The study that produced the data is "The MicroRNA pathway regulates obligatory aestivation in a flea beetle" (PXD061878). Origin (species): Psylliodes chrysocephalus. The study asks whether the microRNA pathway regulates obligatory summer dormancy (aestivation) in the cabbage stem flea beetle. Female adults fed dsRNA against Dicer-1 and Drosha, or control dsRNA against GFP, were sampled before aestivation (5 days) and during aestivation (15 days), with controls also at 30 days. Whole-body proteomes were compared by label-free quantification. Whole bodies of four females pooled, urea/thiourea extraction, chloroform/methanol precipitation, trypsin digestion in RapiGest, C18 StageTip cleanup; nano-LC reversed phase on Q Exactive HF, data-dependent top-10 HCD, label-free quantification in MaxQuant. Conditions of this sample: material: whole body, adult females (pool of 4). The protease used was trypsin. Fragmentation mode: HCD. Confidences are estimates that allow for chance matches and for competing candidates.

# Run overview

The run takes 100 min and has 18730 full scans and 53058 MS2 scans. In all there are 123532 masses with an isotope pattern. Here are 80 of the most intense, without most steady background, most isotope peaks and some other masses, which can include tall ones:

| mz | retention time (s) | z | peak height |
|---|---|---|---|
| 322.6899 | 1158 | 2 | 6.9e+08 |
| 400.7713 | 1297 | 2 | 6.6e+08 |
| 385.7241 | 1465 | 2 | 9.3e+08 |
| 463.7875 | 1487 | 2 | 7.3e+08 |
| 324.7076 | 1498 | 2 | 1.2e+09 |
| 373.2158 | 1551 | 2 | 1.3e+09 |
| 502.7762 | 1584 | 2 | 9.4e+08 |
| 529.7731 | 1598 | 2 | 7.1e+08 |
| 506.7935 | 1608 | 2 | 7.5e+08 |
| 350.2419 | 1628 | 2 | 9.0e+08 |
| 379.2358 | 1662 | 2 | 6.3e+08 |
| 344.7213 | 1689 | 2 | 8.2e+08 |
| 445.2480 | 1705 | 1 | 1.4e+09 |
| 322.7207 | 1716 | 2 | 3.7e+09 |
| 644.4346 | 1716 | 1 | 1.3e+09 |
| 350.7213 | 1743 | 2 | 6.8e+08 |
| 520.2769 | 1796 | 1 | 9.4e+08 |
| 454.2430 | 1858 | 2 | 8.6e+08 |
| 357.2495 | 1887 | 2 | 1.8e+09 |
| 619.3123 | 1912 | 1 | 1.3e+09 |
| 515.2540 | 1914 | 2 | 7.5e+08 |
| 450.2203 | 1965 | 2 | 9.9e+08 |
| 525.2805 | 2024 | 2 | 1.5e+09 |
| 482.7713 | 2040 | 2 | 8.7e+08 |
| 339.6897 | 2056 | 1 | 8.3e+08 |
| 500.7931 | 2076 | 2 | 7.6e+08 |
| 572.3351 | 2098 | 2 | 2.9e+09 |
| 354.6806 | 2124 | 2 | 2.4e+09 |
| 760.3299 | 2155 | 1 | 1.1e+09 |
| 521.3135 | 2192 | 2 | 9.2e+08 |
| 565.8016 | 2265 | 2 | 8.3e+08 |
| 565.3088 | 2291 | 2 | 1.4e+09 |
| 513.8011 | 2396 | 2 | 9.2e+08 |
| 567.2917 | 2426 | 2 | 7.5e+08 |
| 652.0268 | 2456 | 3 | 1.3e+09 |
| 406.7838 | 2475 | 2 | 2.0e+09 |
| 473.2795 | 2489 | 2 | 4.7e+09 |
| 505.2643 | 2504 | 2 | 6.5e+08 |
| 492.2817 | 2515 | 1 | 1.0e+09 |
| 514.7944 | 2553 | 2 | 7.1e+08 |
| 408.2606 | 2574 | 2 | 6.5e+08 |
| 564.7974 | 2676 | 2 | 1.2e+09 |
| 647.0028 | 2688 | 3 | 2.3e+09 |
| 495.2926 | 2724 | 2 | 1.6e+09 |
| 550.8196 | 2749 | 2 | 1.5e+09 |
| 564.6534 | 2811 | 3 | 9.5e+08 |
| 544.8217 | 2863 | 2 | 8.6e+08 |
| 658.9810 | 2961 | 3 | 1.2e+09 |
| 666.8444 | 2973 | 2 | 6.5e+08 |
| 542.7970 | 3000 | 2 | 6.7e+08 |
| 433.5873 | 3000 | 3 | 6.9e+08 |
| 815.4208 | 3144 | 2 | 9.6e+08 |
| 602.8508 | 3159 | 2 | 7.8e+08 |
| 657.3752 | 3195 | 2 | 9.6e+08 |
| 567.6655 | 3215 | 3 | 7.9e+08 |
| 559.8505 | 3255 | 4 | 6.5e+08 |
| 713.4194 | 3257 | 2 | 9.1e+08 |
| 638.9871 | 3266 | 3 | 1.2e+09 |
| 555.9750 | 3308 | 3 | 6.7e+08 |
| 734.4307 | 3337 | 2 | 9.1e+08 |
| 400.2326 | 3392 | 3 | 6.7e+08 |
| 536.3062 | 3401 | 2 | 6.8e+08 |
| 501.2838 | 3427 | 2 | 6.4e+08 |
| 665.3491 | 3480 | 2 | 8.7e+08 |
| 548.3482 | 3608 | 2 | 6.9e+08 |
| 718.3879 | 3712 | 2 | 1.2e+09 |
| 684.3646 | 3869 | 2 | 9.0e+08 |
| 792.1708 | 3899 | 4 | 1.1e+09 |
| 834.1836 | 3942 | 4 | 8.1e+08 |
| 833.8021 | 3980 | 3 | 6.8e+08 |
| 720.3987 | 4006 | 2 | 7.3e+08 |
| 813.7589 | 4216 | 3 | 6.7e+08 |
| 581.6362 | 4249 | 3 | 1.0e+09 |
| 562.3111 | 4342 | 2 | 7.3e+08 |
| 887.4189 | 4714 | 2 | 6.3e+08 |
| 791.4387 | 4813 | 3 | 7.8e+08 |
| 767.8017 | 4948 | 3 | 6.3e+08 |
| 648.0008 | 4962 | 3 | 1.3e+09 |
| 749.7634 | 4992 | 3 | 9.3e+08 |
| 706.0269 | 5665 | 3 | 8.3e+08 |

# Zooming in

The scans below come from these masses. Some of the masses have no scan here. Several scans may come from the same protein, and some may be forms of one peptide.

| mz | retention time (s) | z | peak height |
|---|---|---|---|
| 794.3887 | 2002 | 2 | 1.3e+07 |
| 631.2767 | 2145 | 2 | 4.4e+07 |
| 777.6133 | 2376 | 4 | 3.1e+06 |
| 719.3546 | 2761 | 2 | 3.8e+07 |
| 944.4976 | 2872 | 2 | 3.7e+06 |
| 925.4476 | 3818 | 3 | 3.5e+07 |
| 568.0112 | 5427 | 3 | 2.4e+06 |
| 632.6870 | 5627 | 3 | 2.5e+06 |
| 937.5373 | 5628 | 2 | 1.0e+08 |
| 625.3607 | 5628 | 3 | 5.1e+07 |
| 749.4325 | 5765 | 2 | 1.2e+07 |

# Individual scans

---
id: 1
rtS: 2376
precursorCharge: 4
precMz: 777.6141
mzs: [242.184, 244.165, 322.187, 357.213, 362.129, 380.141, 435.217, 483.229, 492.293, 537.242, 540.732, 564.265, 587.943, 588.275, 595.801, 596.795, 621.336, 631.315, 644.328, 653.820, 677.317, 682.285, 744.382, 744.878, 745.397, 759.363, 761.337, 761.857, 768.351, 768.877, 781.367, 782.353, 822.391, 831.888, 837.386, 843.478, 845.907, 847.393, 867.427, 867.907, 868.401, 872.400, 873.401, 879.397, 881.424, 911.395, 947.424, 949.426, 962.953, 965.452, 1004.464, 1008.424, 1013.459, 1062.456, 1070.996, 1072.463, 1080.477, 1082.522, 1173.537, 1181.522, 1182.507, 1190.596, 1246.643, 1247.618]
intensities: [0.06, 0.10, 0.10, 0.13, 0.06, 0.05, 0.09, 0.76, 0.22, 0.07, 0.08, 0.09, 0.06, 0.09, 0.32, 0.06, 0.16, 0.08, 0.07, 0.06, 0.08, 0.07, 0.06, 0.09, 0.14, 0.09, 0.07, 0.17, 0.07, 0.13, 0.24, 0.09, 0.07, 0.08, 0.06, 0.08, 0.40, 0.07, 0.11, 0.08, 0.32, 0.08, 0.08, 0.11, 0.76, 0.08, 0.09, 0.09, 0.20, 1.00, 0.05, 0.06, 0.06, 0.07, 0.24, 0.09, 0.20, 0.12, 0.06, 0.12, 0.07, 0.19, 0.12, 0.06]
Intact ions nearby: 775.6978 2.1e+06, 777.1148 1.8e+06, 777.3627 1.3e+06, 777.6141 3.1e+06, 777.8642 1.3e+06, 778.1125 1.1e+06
Plausible peptides:
  LKDITVC[Carbamidomethyl]HMHTEGPAAYTDPSC[Carbamidomethyl]EGIFR selected as M+2: 0.99
Peak identities:
m/z 242.184: b2
m/z 322.187: y2
m/z 357.213: b3
m/z 483.229: y8^2
m/z 492.293: y4
m/z 564.265: b15^3
m/z 587.943: b16^3
m/z 588.275: b16^3 M+1
m/z 621.336: y5
m/z 761.857: b13^2
m/z 781.367: y6
m/z 837.386: b15-17^2
m/z 845.907: b15^2
m/z 868.401: y7
m/z 881.424: b16^2
m/z 962.953: b17^2
m/z 965.452: y8
m/z 1062.456: y9-18
m/z 1070.996: b19^2
m/z 1080.477: y9
m/z 1181.522: y10

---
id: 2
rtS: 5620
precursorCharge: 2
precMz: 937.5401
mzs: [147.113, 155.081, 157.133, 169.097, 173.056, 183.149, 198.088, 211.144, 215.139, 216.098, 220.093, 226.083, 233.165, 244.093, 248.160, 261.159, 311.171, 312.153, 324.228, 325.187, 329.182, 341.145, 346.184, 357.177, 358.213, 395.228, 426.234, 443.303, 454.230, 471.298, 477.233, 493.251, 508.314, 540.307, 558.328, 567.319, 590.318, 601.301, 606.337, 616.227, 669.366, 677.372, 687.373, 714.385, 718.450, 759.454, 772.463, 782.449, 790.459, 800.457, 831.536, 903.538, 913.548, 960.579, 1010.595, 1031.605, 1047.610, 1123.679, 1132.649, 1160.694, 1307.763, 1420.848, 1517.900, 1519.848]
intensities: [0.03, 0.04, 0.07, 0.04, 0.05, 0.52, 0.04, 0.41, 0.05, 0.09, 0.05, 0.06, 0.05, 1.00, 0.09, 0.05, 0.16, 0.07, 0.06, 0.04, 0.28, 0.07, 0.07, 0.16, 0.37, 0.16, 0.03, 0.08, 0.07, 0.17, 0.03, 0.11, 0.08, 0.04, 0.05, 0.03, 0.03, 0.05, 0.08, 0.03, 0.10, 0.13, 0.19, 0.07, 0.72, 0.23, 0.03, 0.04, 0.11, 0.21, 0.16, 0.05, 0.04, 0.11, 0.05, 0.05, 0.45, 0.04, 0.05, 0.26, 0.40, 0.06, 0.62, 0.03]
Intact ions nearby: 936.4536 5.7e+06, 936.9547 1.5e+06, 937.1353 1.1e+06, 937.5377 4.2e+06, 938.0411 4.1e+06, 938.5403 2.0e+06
Plausible peptides:
  GDAIPIFLSEIPLLFTK: 0.99
Peak identities:
m/z 147.113: y1
m/z 173.056: b2
m/z 183.149: int. IP-28
m/z 211.144: int. IP
m/z 216.098: a3
m/z 226.083: b3-18
m/z 233.165: int. IF-28
m/z 244.093: b3
m/z 248.160: y2
m/z 261.159: int. IF
m/z 324.228: int. IPI
m/z 329.182: a4
m/z 357.177: b4
m/z 358.213: int. PIF
m/z 395.228: y3
m/z 426.234: a5
m/z 454.230: b5
m/z 471.298: int. IPIF
m/z 477.233: int. FLSE
m/z 508.314: y4
m/z 558.328: int. PIFLS
m/z 567.319: b6
m/z 687.373: int. PIFLSE
m/z 714.385: b7
m/z 718.450: y6
m/z 759.454: y13^2
m/z 831.536: y7
m/z 960.579: y8
m/z 1047.610: y9
m/z 1160.694: y10
m/z 1307.763: y11
m/z 1420.848: y12
m/z 1517.900: y13
Likely interfering peptide: ELDEM[Oxidation]VNEATGPINFTQLLALFGNR, 3+, precursor 936.80. Ions: y3 346.184, y4 493.251, y5 606.337, y6 677.372, y7 790.459, y8 903.538, y9 1031.605, y10 1132.649

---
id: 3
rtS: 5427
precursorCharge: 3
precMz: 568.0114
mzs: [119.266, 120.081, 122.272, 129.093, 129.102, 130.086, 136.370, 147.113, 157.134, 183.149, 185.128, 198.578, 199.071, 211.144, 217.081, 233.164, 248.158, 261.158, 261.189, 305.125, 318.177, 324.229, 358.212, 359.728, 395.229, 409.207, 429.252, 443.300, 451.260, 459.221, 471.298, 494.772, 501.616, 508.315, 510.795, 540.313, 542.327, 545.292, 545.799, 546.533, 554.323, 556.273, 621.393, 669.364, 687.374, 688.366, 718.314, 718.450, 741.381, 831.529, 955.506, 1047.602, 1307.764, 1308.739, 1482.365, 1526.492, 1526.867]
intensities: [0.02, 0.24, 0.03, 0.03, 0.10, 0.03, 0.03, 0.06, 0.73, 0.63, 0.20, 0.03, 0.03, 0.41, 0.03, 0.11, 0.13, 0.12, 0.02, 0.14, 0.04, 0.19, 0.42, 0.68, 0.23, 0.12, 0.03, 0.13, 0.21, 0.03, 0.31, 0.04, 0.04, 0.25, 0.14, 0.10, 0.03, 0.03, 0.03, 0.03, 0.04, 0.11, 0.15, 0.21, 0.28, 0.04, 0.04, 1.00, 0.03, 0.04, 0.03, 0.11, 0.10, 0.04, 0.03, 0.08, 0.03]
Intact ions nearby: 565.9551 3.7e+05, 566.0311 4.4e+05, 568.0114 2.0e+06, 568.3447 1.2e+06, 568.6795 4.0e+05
Against scan 2, the neutral mass is about 172.05 Da lighter. Shared peaks include scan 2's y1, y2, y3, y4, y6, y7, y9 and y11. Shifted by that mass: that scan's b4 to 185.128 (b2 here), b7 to 542.327 (b5 here).
Plausible peptides:
  AIPIFLSEIPLLFTK: 0.99
Peak identities:
m/z 120.081: F immonium
m/z 129.102: y1-18
m/z 130.086: y1-17
m/z 147.113: y1
m/z 157.134: a2
m/z 183.149: int. IP-28
m/z 185.128: b2
m/z 199.071: int. SE-18
m/z 211.144: int. IP
m/z 217.081: int. SE
m/z 233.164: int. IF-28
m/z 248.158: y2
m/z 261.158: int. IF
m/z 324.229: int. IPI
m/z 358.212: int. PIF
m/z 359.728: y6^2
m/z 395.229: y3
m/z 471.298: int. IPIF
m/z 508.315: y4
m/z 542.327: b5
m/z 621.393: y5
m/z 687.374: int. PIFLSE
m/z 718.450: y6
m/z 831.529: y7
m/z 1047.602: y9
m/z 1307.764: y11

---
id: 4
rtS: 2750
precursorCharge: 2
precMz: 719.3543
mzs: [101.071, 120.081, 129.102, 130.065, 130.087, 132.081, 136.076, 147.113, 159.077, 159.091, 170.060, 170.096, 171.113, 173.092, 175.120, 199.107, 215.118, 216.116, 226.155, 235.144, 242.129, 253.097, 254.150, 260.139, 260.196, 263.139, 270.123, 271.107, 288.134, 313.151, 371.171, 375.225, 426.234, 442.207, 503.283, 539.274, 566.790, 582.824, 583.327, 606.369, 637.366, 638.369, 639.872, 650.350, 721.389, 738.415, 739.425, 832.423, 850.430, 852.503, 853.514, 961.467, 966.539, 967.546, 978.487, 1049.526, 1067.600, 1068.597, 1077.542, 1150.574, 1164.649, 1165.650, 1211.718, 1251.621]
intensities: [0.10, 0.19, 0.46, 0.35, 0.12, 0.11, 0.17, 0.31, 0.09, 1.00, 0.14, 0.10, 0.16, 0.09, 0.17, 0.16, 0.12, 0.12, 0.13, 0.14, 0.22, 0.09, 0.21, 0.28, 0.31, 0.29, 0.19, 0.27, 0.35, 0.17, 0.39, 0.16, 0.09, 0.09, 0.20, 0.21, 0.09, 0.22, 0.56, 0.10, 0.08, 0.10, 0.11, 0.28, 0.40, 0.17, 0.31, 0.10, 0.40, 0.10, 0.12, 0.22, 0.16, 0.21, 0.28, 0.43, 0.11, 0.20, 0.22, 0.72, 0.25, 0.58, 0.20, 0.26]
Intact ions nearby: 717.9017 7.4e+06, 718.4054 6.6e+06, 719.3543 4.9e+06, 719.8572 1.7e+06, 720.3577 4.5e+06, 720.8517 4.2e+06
Plausible peptides:
  WTTAQEAFQDLK: 0.99
Peak identities:
m/z 101.071: Q immonium
m/z 120.081: F immonium
m/z 129.102: y1-18
m/z 130.087: y1-17
m/z 147.113: y1
m/z 159.091: W immonium
m/z 173.092: int. TA
m/z 260.139: a2
m/z 260.196: y2
m/z 270.123: b2-18
m/z 288.134: b2
m/z 371.171: b3-18
m/z 375.225: y3
m/z 442.207: b4-18
m/z 503.283: y4
m/z 566.790: y10-18^2
m/z 650.350: y5
m/z 721.389: y6
m/z 832.423: y7-18
m/z 850.430: y7
m/z 961.467: y8-17
m/z 978.487: y8
m/z 1049.526: y9
m/z 1150.574: y10
m/z 1251.621: y11

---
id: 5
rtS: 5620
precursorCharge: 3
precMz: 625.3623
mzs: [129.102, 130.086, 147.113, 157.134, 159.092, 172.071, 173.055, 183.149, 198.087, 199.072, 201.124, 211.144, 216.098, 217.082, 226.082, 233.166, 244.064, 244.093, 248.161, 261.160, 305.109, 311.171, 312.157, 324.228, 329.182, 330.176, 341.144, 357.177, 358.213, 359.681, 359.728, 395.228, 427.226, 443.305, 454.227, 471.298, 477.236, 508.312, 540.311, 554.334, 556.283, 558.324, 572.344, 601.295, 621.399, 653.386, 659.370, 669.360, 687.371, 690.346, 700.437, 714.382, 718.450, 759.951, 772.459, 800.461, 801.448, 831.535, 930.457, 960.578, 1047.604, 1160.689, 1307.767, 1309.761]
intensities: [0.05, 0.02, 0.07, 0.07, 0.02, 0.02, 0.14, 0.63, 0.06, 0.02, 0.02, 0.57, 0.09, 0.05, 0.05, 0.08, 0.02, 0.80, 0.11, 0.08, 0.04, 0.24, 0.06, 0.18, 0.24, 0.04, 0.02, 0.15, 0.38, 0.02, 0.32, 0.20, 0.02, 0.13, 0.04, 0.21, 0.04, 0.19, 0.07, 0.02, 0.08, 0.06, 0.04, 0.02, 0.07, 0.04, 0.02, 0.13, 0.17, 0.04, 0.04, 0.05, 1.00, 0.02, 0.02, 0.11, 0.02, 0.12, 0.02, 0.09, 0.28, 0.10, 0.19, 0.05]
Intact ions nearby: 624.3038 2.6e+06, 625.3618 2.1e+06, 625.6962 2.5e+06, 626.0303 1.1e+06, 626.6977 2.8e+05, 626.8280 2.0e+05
The same neutral mass as scan 2, in a different charge state and at about the same time. Recurring here: that scan's y3, y4, y6, y7, y8, y9, y10 and y11.
Plausible peptides:
  GDAIPIFLSEIPLLFTK: 0.99
Peak identities:
m/z 129.102: y1-18
m/z 130.086: y1-17
m/z 147.113: y1
m/z 173.055: b2
m/z 183.149: int. IP-28
m/z 199.072: int. SE-18
m/z 201.124: int. LS
m/z 211.144: int. IP
m/z 216.098: a3
m/z 217.082: int. SE
m/z 226.082: b3-18
m/z 233.166: int. IF-28
m/z 244.093: b3
m/z 248.161: y2
m/z 261.160: int. IF
m/z 324.228: int. IPI
m/z 329.182: a4
m/z 357.177: b4
m/z 358.213: int. PIF
m/z 359.728: y6^2
m/z 395.228: y3
m/z 454.227: b5
m/z 471.298: int. IPIF
m/z 477.236: int. FLSE
m/z 508.312: y4
m/z 572.344: int. PLLFT
m/z 621.399: y5
m/z 687.371: int. PIFLSE
m/z 700.437: y6-18
m/z 714.382: b7
m/z 718.450: y6
m/z 831.535: y7
m/z 960.578: y8
m/z 1047.604: y9
m/z 1160.689: y10
m/z 1307.767: y11

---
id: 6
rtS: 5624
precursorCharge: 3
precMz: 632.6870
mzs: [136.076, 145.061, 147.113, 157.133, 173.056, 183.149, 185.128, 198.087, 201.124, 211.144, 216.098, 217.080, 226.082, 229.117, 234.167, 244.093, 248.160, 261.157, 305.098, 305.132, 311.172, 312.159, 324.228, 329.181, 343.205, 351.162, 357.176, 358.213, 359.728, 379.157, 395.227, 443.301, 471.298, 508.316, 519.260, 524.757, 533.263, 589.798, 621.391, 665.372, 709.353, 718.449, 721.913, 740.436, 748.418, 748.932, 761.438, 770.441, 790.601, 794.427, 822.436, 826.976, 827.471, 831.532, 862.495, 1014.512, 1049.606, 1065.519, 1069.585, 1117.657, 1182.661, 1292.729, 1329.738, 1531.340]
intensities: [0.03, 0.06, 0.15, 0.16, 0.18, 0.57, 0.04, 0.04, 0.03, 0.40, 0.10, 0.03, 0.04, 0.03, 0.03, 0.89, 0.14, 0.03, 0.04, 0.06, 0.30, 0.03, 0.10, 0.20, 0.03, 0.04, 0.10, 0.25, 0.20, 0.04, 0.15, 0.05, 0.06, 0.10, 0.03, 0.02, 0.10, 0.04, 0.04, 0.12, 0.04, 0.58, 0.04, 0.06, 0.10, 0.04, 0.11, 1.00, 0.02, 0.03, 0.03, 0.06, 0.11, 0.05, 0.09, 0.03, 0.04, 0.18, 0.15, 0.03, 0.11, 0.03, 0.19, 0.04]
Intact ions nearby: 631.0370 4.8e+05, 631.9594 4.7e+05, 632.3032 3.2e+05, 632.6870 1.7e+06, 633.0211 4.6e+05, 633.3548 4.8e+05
Compared with scan 2, this peptide measures about 21.97 Da heavier. The peaks in common include that scan's b3, b4, y1, y2, y3, y4, y6 and y7. Moved by the same mass, divided by the ion's charge: that scan's y9 to 1069.585, y10 to 1182.661, y11 to 1329.738, y13^2 to 770.441.
Plausible peptides:
  GDAIPIFLSEIPLLFTK + a sodium ion in place of a proton (+21.982 Da) (site open): 0.90
Peak identities:
m/z 145.061: a2
m/z 147.113: y1
m/z 157.133: int. AI-28
m/z 173.056: b2
m/z 183.149: int. IP-28
m/z 185.128: int. AI
m/z 201.124: int. LS
m/z 211.144: int. IP
m/z 216.098: a3
m/z 226.082: b3-18
m/z 244.093: b3
m/z 248.160: y2
m/z 261.157: int. IF
m/z 324.228: int. IPI
m/z 329.181: a4
m/z 357.176: b4
m/z 358.213: int. PIF
m/z 359.728: y6^2
m/z 395.227: y3
m/z 471.298: int. IPIF
m/z 508.316: y4
m/z 621.391: y5
m/z 665.372: y11^2
m/z 709.353: int. PIFLSE[Cation:Na]
m/z 718.449: y6
m/z 721.913: y12^2
m/z 761.438: y13-18^2
m/z 770.441: y13^2
m/z 826.976: y14^2
m/z 827.471: b8
m/z 831.532: y7
m/z 862.495: y15^2
m/z 1065.519: b10
m/z 1069.585: y9
m/z 1182.661: y10
m/z 1329.738: y11

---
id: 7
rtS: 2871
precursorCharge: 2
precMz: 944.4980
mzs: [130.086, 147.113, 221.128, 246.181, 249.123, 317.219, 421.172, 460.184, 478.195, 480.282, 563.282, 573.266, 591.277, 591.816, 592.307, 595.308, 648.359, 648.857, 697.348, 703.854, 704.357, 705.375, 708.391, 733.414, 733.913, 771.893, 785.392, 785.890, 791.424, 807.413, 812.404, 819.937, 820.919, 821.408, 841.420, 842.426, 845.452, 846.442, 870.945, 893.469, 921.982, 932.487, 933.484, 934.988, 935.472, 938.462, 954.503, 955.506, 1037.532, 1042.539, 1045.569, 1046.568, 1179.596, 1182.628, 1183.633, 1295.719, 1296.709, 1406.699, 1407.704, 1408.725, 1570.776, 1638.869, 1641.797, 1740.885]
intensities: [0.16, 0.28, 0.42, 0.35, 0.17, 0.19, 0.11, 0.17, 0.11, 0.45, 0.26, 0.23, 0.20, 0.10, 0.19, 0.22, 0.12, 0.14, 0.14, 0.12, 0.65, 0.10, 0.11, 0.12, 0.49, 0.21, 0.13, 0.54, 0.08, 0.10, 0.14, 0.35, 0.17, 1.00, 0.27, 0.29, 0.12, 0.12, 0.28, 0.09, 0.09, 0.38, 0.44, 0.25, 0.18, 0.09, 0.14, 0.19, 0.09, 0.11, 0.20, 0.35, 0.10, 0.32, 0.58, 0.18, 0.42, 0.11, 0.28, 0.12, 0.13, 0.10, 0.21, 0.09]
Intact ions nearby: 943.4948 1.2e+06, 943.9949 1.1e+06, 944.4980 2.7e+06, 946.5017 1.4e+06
Plausible peptides:
  TFGDGIIHISHIDYAVK selected as M+2: 0.99
Peak identities:
m/z 130.086: y1-17
m/z 147.113: y1
m/z 221.128: a2
m/z 246.181: y2
m/z 249.123: b2
m/z 317.219: y3
m/z 421.172: b4
m/z 460.184: b5-18
m/z 478.195: b5
m/z 480.282: y4
m/z 563.282: a6
m/z 573.266: b6-18
m/z 591.277: b6
m/z 591.816: y10^2
m/z 595.308: y5
m/z 648.359: y11^2
m/z 648.857: y11^2 M+1
m/z 703.854: b13^2
m/z 704.357: b7
m/z 708.391: y6
m/z 733.414: y13^2
m/z 733.913: y13^2 M+1
m/z 785.392: b14^2
m/z 785.890: b14^2 M+1
m/z 841.420: b8
m/z 842.426: b8 M+1
m/z 845.452: y7
m/z 932.487: y8
m/z 933.484: y8 M+1
m/z 934.988: precursor-17^2
m/z 954.503: b9
m/z 955.506: b9 M+1
m/z 1045.569: y9
m/z 1046.568: y9 M+1
m/z 1182.628: y10
m/z 1183.633: y10 M+1
m/z 1295.719: y11
m/z 1406.699: b13
m/z 1407.704: b13 M+1

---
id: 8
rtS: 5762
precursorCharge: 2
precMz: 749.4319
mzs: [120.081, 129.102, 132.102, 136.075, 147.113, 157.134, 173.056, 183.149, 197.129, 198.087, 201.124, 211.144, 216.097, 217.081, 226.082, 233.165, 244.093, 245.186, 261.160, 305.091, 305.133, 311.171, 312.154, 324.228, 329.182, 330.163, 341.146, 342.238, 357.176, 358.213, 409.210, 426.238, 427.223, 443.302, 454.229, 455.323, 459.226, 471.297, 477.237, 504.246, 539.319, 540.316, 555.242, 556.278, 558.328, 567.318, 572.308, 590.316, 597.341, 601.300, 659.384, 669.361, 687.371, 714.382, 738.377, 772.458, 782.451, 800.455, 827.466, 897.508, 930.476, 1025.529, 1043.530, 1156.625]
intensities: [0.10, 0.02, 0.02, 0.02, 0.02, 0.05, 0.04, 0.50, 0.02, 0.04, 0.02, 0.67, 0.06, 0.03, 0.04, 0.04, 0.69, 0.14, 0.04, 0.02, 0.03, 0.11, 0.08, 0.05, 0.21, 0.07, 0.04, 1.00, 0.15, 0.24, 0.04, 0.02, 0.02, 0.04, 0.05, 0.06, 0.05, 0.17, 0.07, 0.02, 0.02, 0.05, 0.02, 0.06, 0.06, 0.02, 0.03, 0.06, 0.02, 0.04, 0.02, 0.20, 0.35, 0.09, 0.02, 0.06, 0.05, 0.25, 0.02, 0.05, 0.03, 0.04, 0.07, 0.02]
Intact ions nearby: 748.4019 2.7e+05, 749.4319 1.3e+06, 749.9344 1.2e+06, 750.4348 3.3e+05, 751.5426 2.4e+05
Compared with scan 5, this peptide measures about 376.22 Da lighter. Recurring here: scan 5's b2, b3, b4, b5 and b7. Moved by the same mass: that scan's y5 to 245.186 (y2 here), y6 to 342.238 (y3 here), y7 to 455.323 (y4 here).
Plausible peptides:
  GDAIPIFLSEIPLL: 0.99
Peak identities:
m/z 120.081: F immonium
m/z 132.102: y1
m/z 173.056: b2
m/z 216.097: a3
m/z 226.082: b3-18
m/z 244.093: b3
m/z 245.186: y2
m/z 312.154: int. LSE-18
m/z 324.228: y3-18
m/z 329.182: a4
m/z 330.163: int. LSE
m/z 342.238: y3
m/z 357.176: b4
m/z 358.213: int. PIF
m/z 426.238: a5
m/z 454.229: b5
m/z 455.323: y4
m/z 471.297: int. IPIF
m/z 477.237: int. FLSE
m/z 539.319: a6
m/z 558.328: int. PIFLS
m/z 567.318: b6
m/z 687.371: int. PIFLSE
m/z 714.382: b7
m/z 827.466: b8
m/z 1025.529: b10-18
m/z 1156.625: b11

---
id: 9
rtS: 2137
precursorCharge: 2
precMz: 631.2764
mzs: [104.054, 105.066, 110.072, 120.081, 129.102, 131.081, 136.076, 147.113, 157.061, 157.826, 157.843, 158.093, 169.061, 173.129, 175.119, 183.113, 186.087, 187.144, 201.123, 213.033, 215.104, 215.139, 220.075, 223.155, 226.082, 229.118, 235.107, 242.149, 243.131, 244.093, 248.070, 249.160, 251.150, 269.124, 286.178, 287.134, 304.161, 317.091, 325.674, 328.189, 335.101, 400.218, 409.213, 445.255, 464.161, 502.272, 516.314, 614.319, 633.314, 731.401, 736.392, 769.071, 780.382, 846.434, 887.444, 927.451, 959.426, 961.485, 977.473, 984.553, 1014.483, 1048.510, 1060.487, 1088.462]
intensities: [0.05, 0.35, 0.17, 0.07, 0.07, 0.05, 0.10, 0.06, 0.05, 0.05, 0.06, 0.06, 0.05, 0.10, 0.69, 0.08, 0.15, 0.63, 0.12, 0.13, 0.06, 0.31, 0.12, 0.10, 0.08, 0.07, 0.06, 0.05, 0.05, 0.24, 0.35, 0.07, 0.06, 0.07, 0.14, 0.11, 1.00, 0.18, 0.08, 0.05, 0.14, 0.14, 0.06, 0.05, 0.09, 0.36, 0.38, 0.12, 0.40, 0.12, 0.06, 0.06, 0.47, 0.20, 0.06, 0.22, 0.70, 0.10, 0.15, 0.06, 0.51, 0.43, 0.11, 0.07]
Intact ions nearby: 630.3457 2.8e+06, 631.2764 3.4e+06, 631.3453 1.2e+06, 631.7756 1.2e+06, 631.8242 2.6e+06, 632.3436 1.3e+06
Plausible peptides:
  SC[Carbamidomethyl]SFFMGGNVR: 0.99
Peak identities:
m/z 104.054: M immonium
m/z 120.081: F immonium
m/z 158.093: y1-17
m/z 175.119: y1
m/z 220.075: a2
m/z 248.070: b2
m/z 317.091: b3-18
m/z 335.101: b3
m/z 445.255: y4
m/z 464.161: b4-18
m/z 502.272: y5
m/z 633.314: y6
m/z 780.382: y7
m/z 927.451: y8
m/z 1014.483: y9

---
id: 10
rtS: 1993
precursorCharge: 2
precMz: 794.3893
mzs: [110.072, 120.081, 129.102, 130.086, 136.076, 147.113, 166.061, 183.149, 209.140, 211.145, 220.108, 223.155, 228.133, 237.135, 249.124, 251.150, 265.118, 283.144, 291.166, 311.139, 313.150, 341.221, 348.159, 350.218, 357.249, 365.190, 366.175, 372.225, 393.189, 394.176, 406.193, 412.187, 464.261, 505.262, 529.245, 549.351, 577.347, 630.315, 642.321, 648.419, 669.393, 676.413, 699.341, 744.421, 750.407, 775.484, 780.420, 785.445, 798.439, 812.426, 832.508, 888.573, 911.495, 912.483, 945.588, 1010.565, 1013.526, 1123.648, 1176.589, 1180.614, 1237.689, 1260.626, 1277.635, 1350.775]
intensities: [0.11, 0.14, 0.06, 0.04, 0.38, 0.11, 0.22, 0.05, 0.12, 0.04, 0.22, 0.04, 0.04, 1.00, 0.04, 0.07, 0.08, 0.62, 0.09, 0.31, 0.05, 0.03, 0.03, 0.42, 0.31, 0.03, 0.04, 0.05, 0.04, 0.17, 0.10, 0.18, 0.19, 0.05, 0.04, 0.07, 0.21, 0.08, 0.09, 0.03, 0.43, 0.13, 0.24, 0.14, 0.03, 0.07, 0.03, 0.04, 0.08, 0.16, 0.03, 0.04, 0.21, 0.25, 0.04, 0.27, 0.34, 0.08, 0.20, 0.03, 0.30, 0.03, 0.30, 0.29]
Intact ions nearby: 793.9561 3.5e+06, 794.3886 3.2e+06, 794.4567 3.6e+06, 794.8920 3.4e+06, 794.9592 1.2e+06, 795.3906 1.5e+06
Plausible peptides:
  YFTYTNEPSQPIK: 0.99
Peak identities:
m/z 120.081: F immonium
m/z 129.102: y1-18
m/z 130.086: y1-17
m/z 136.076: Y immonium
m/z 147.113: y1
m/z 183.149: int. PI-28
m/z 211.145: int. PI
m/z 249.124: int. FT
m/z 265.118: int. TY
m/z 283.144: a2
m/z 311.139: b2
m/z 313.150: int. PSQ
m/z 357.249: y3
m/z 394.176: b3-18
m/z 412.187: b3
m/z 630.315: y11-18^2
m/z 669.393: y6
m/z 780.420: y7-18
m/z 798.439: y7
m/z 912.483: y8
m/z 1013.526: y9
m/z 1176.589: y10
m/z 1277.635: y11

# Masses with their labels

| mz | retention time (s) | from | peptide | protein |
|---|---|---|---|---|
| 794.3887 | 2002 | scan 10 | YFTYTNEPSQPIK | Acetyl-CoA hydrolase (A0A9P0CIF1) |
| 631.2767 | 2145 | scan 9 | SC[Carbamidomethyl]SFFMGGNVR | Acetyl-CoA hydrolase (A0A9P0CIF1) |
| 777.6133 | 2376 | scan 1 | LKDITVC[Carbamidomethyl]HMHTEGPAAYTDPSC[Carbamidomethyl]EGIFR selected as M+2 | Acetyl-CoA hydrolase (A0A9P0CIF1) |
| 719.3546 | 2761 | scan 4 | WTTAQEAFQDLK | Acetyl-CoA hydrolase (A0A9P0CIF1) |
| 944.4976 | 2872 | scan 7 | TFGDGIIHISHIDYAVK selected as M+2 | Acetyl-CoA hydrolase (A0A9P0CIF1) |
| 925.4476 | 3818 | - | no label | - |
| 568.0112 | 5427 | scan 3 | AIPIFLSEIPLLFTK | Acetyl-CoA hydrolase (A0A9P0CIF1) |
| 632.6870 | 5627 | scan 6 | GDAIPIFLSEIPLLFTK, carrying a sodium ion in place of a proton (+21.982 Da) at an undetermined site | Acetyl-CoA hydrolase (A0A9P0CIF1) |
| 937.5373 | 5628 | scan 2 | GDAIPIFLSEIPLLFTK | Acetyl-CoA hydrolase (A0A9P0CIF1) |
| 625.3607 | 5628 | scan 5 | GDAIPIFLSEIPLLFTK | Acetyl-CoA hydrolase (A0A9P0CIF1) |
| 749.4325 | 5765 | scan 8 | GDAIPIFLSEIPLL | Acetyl-CoA hydrolase (A0A9P0CIF1) |

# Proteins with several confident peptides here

- Scans 1, 2, 3, 4, 5, 6, 7, 8, 9 and 10: 8 peptides of Acetyl-CoA hydrolase (PSYICH_LOCUS1176, A0A9P0CIF1). These scans cover residues 29-41, 47-58, 88-125, 133-149 and 200-216 of its 475 residues.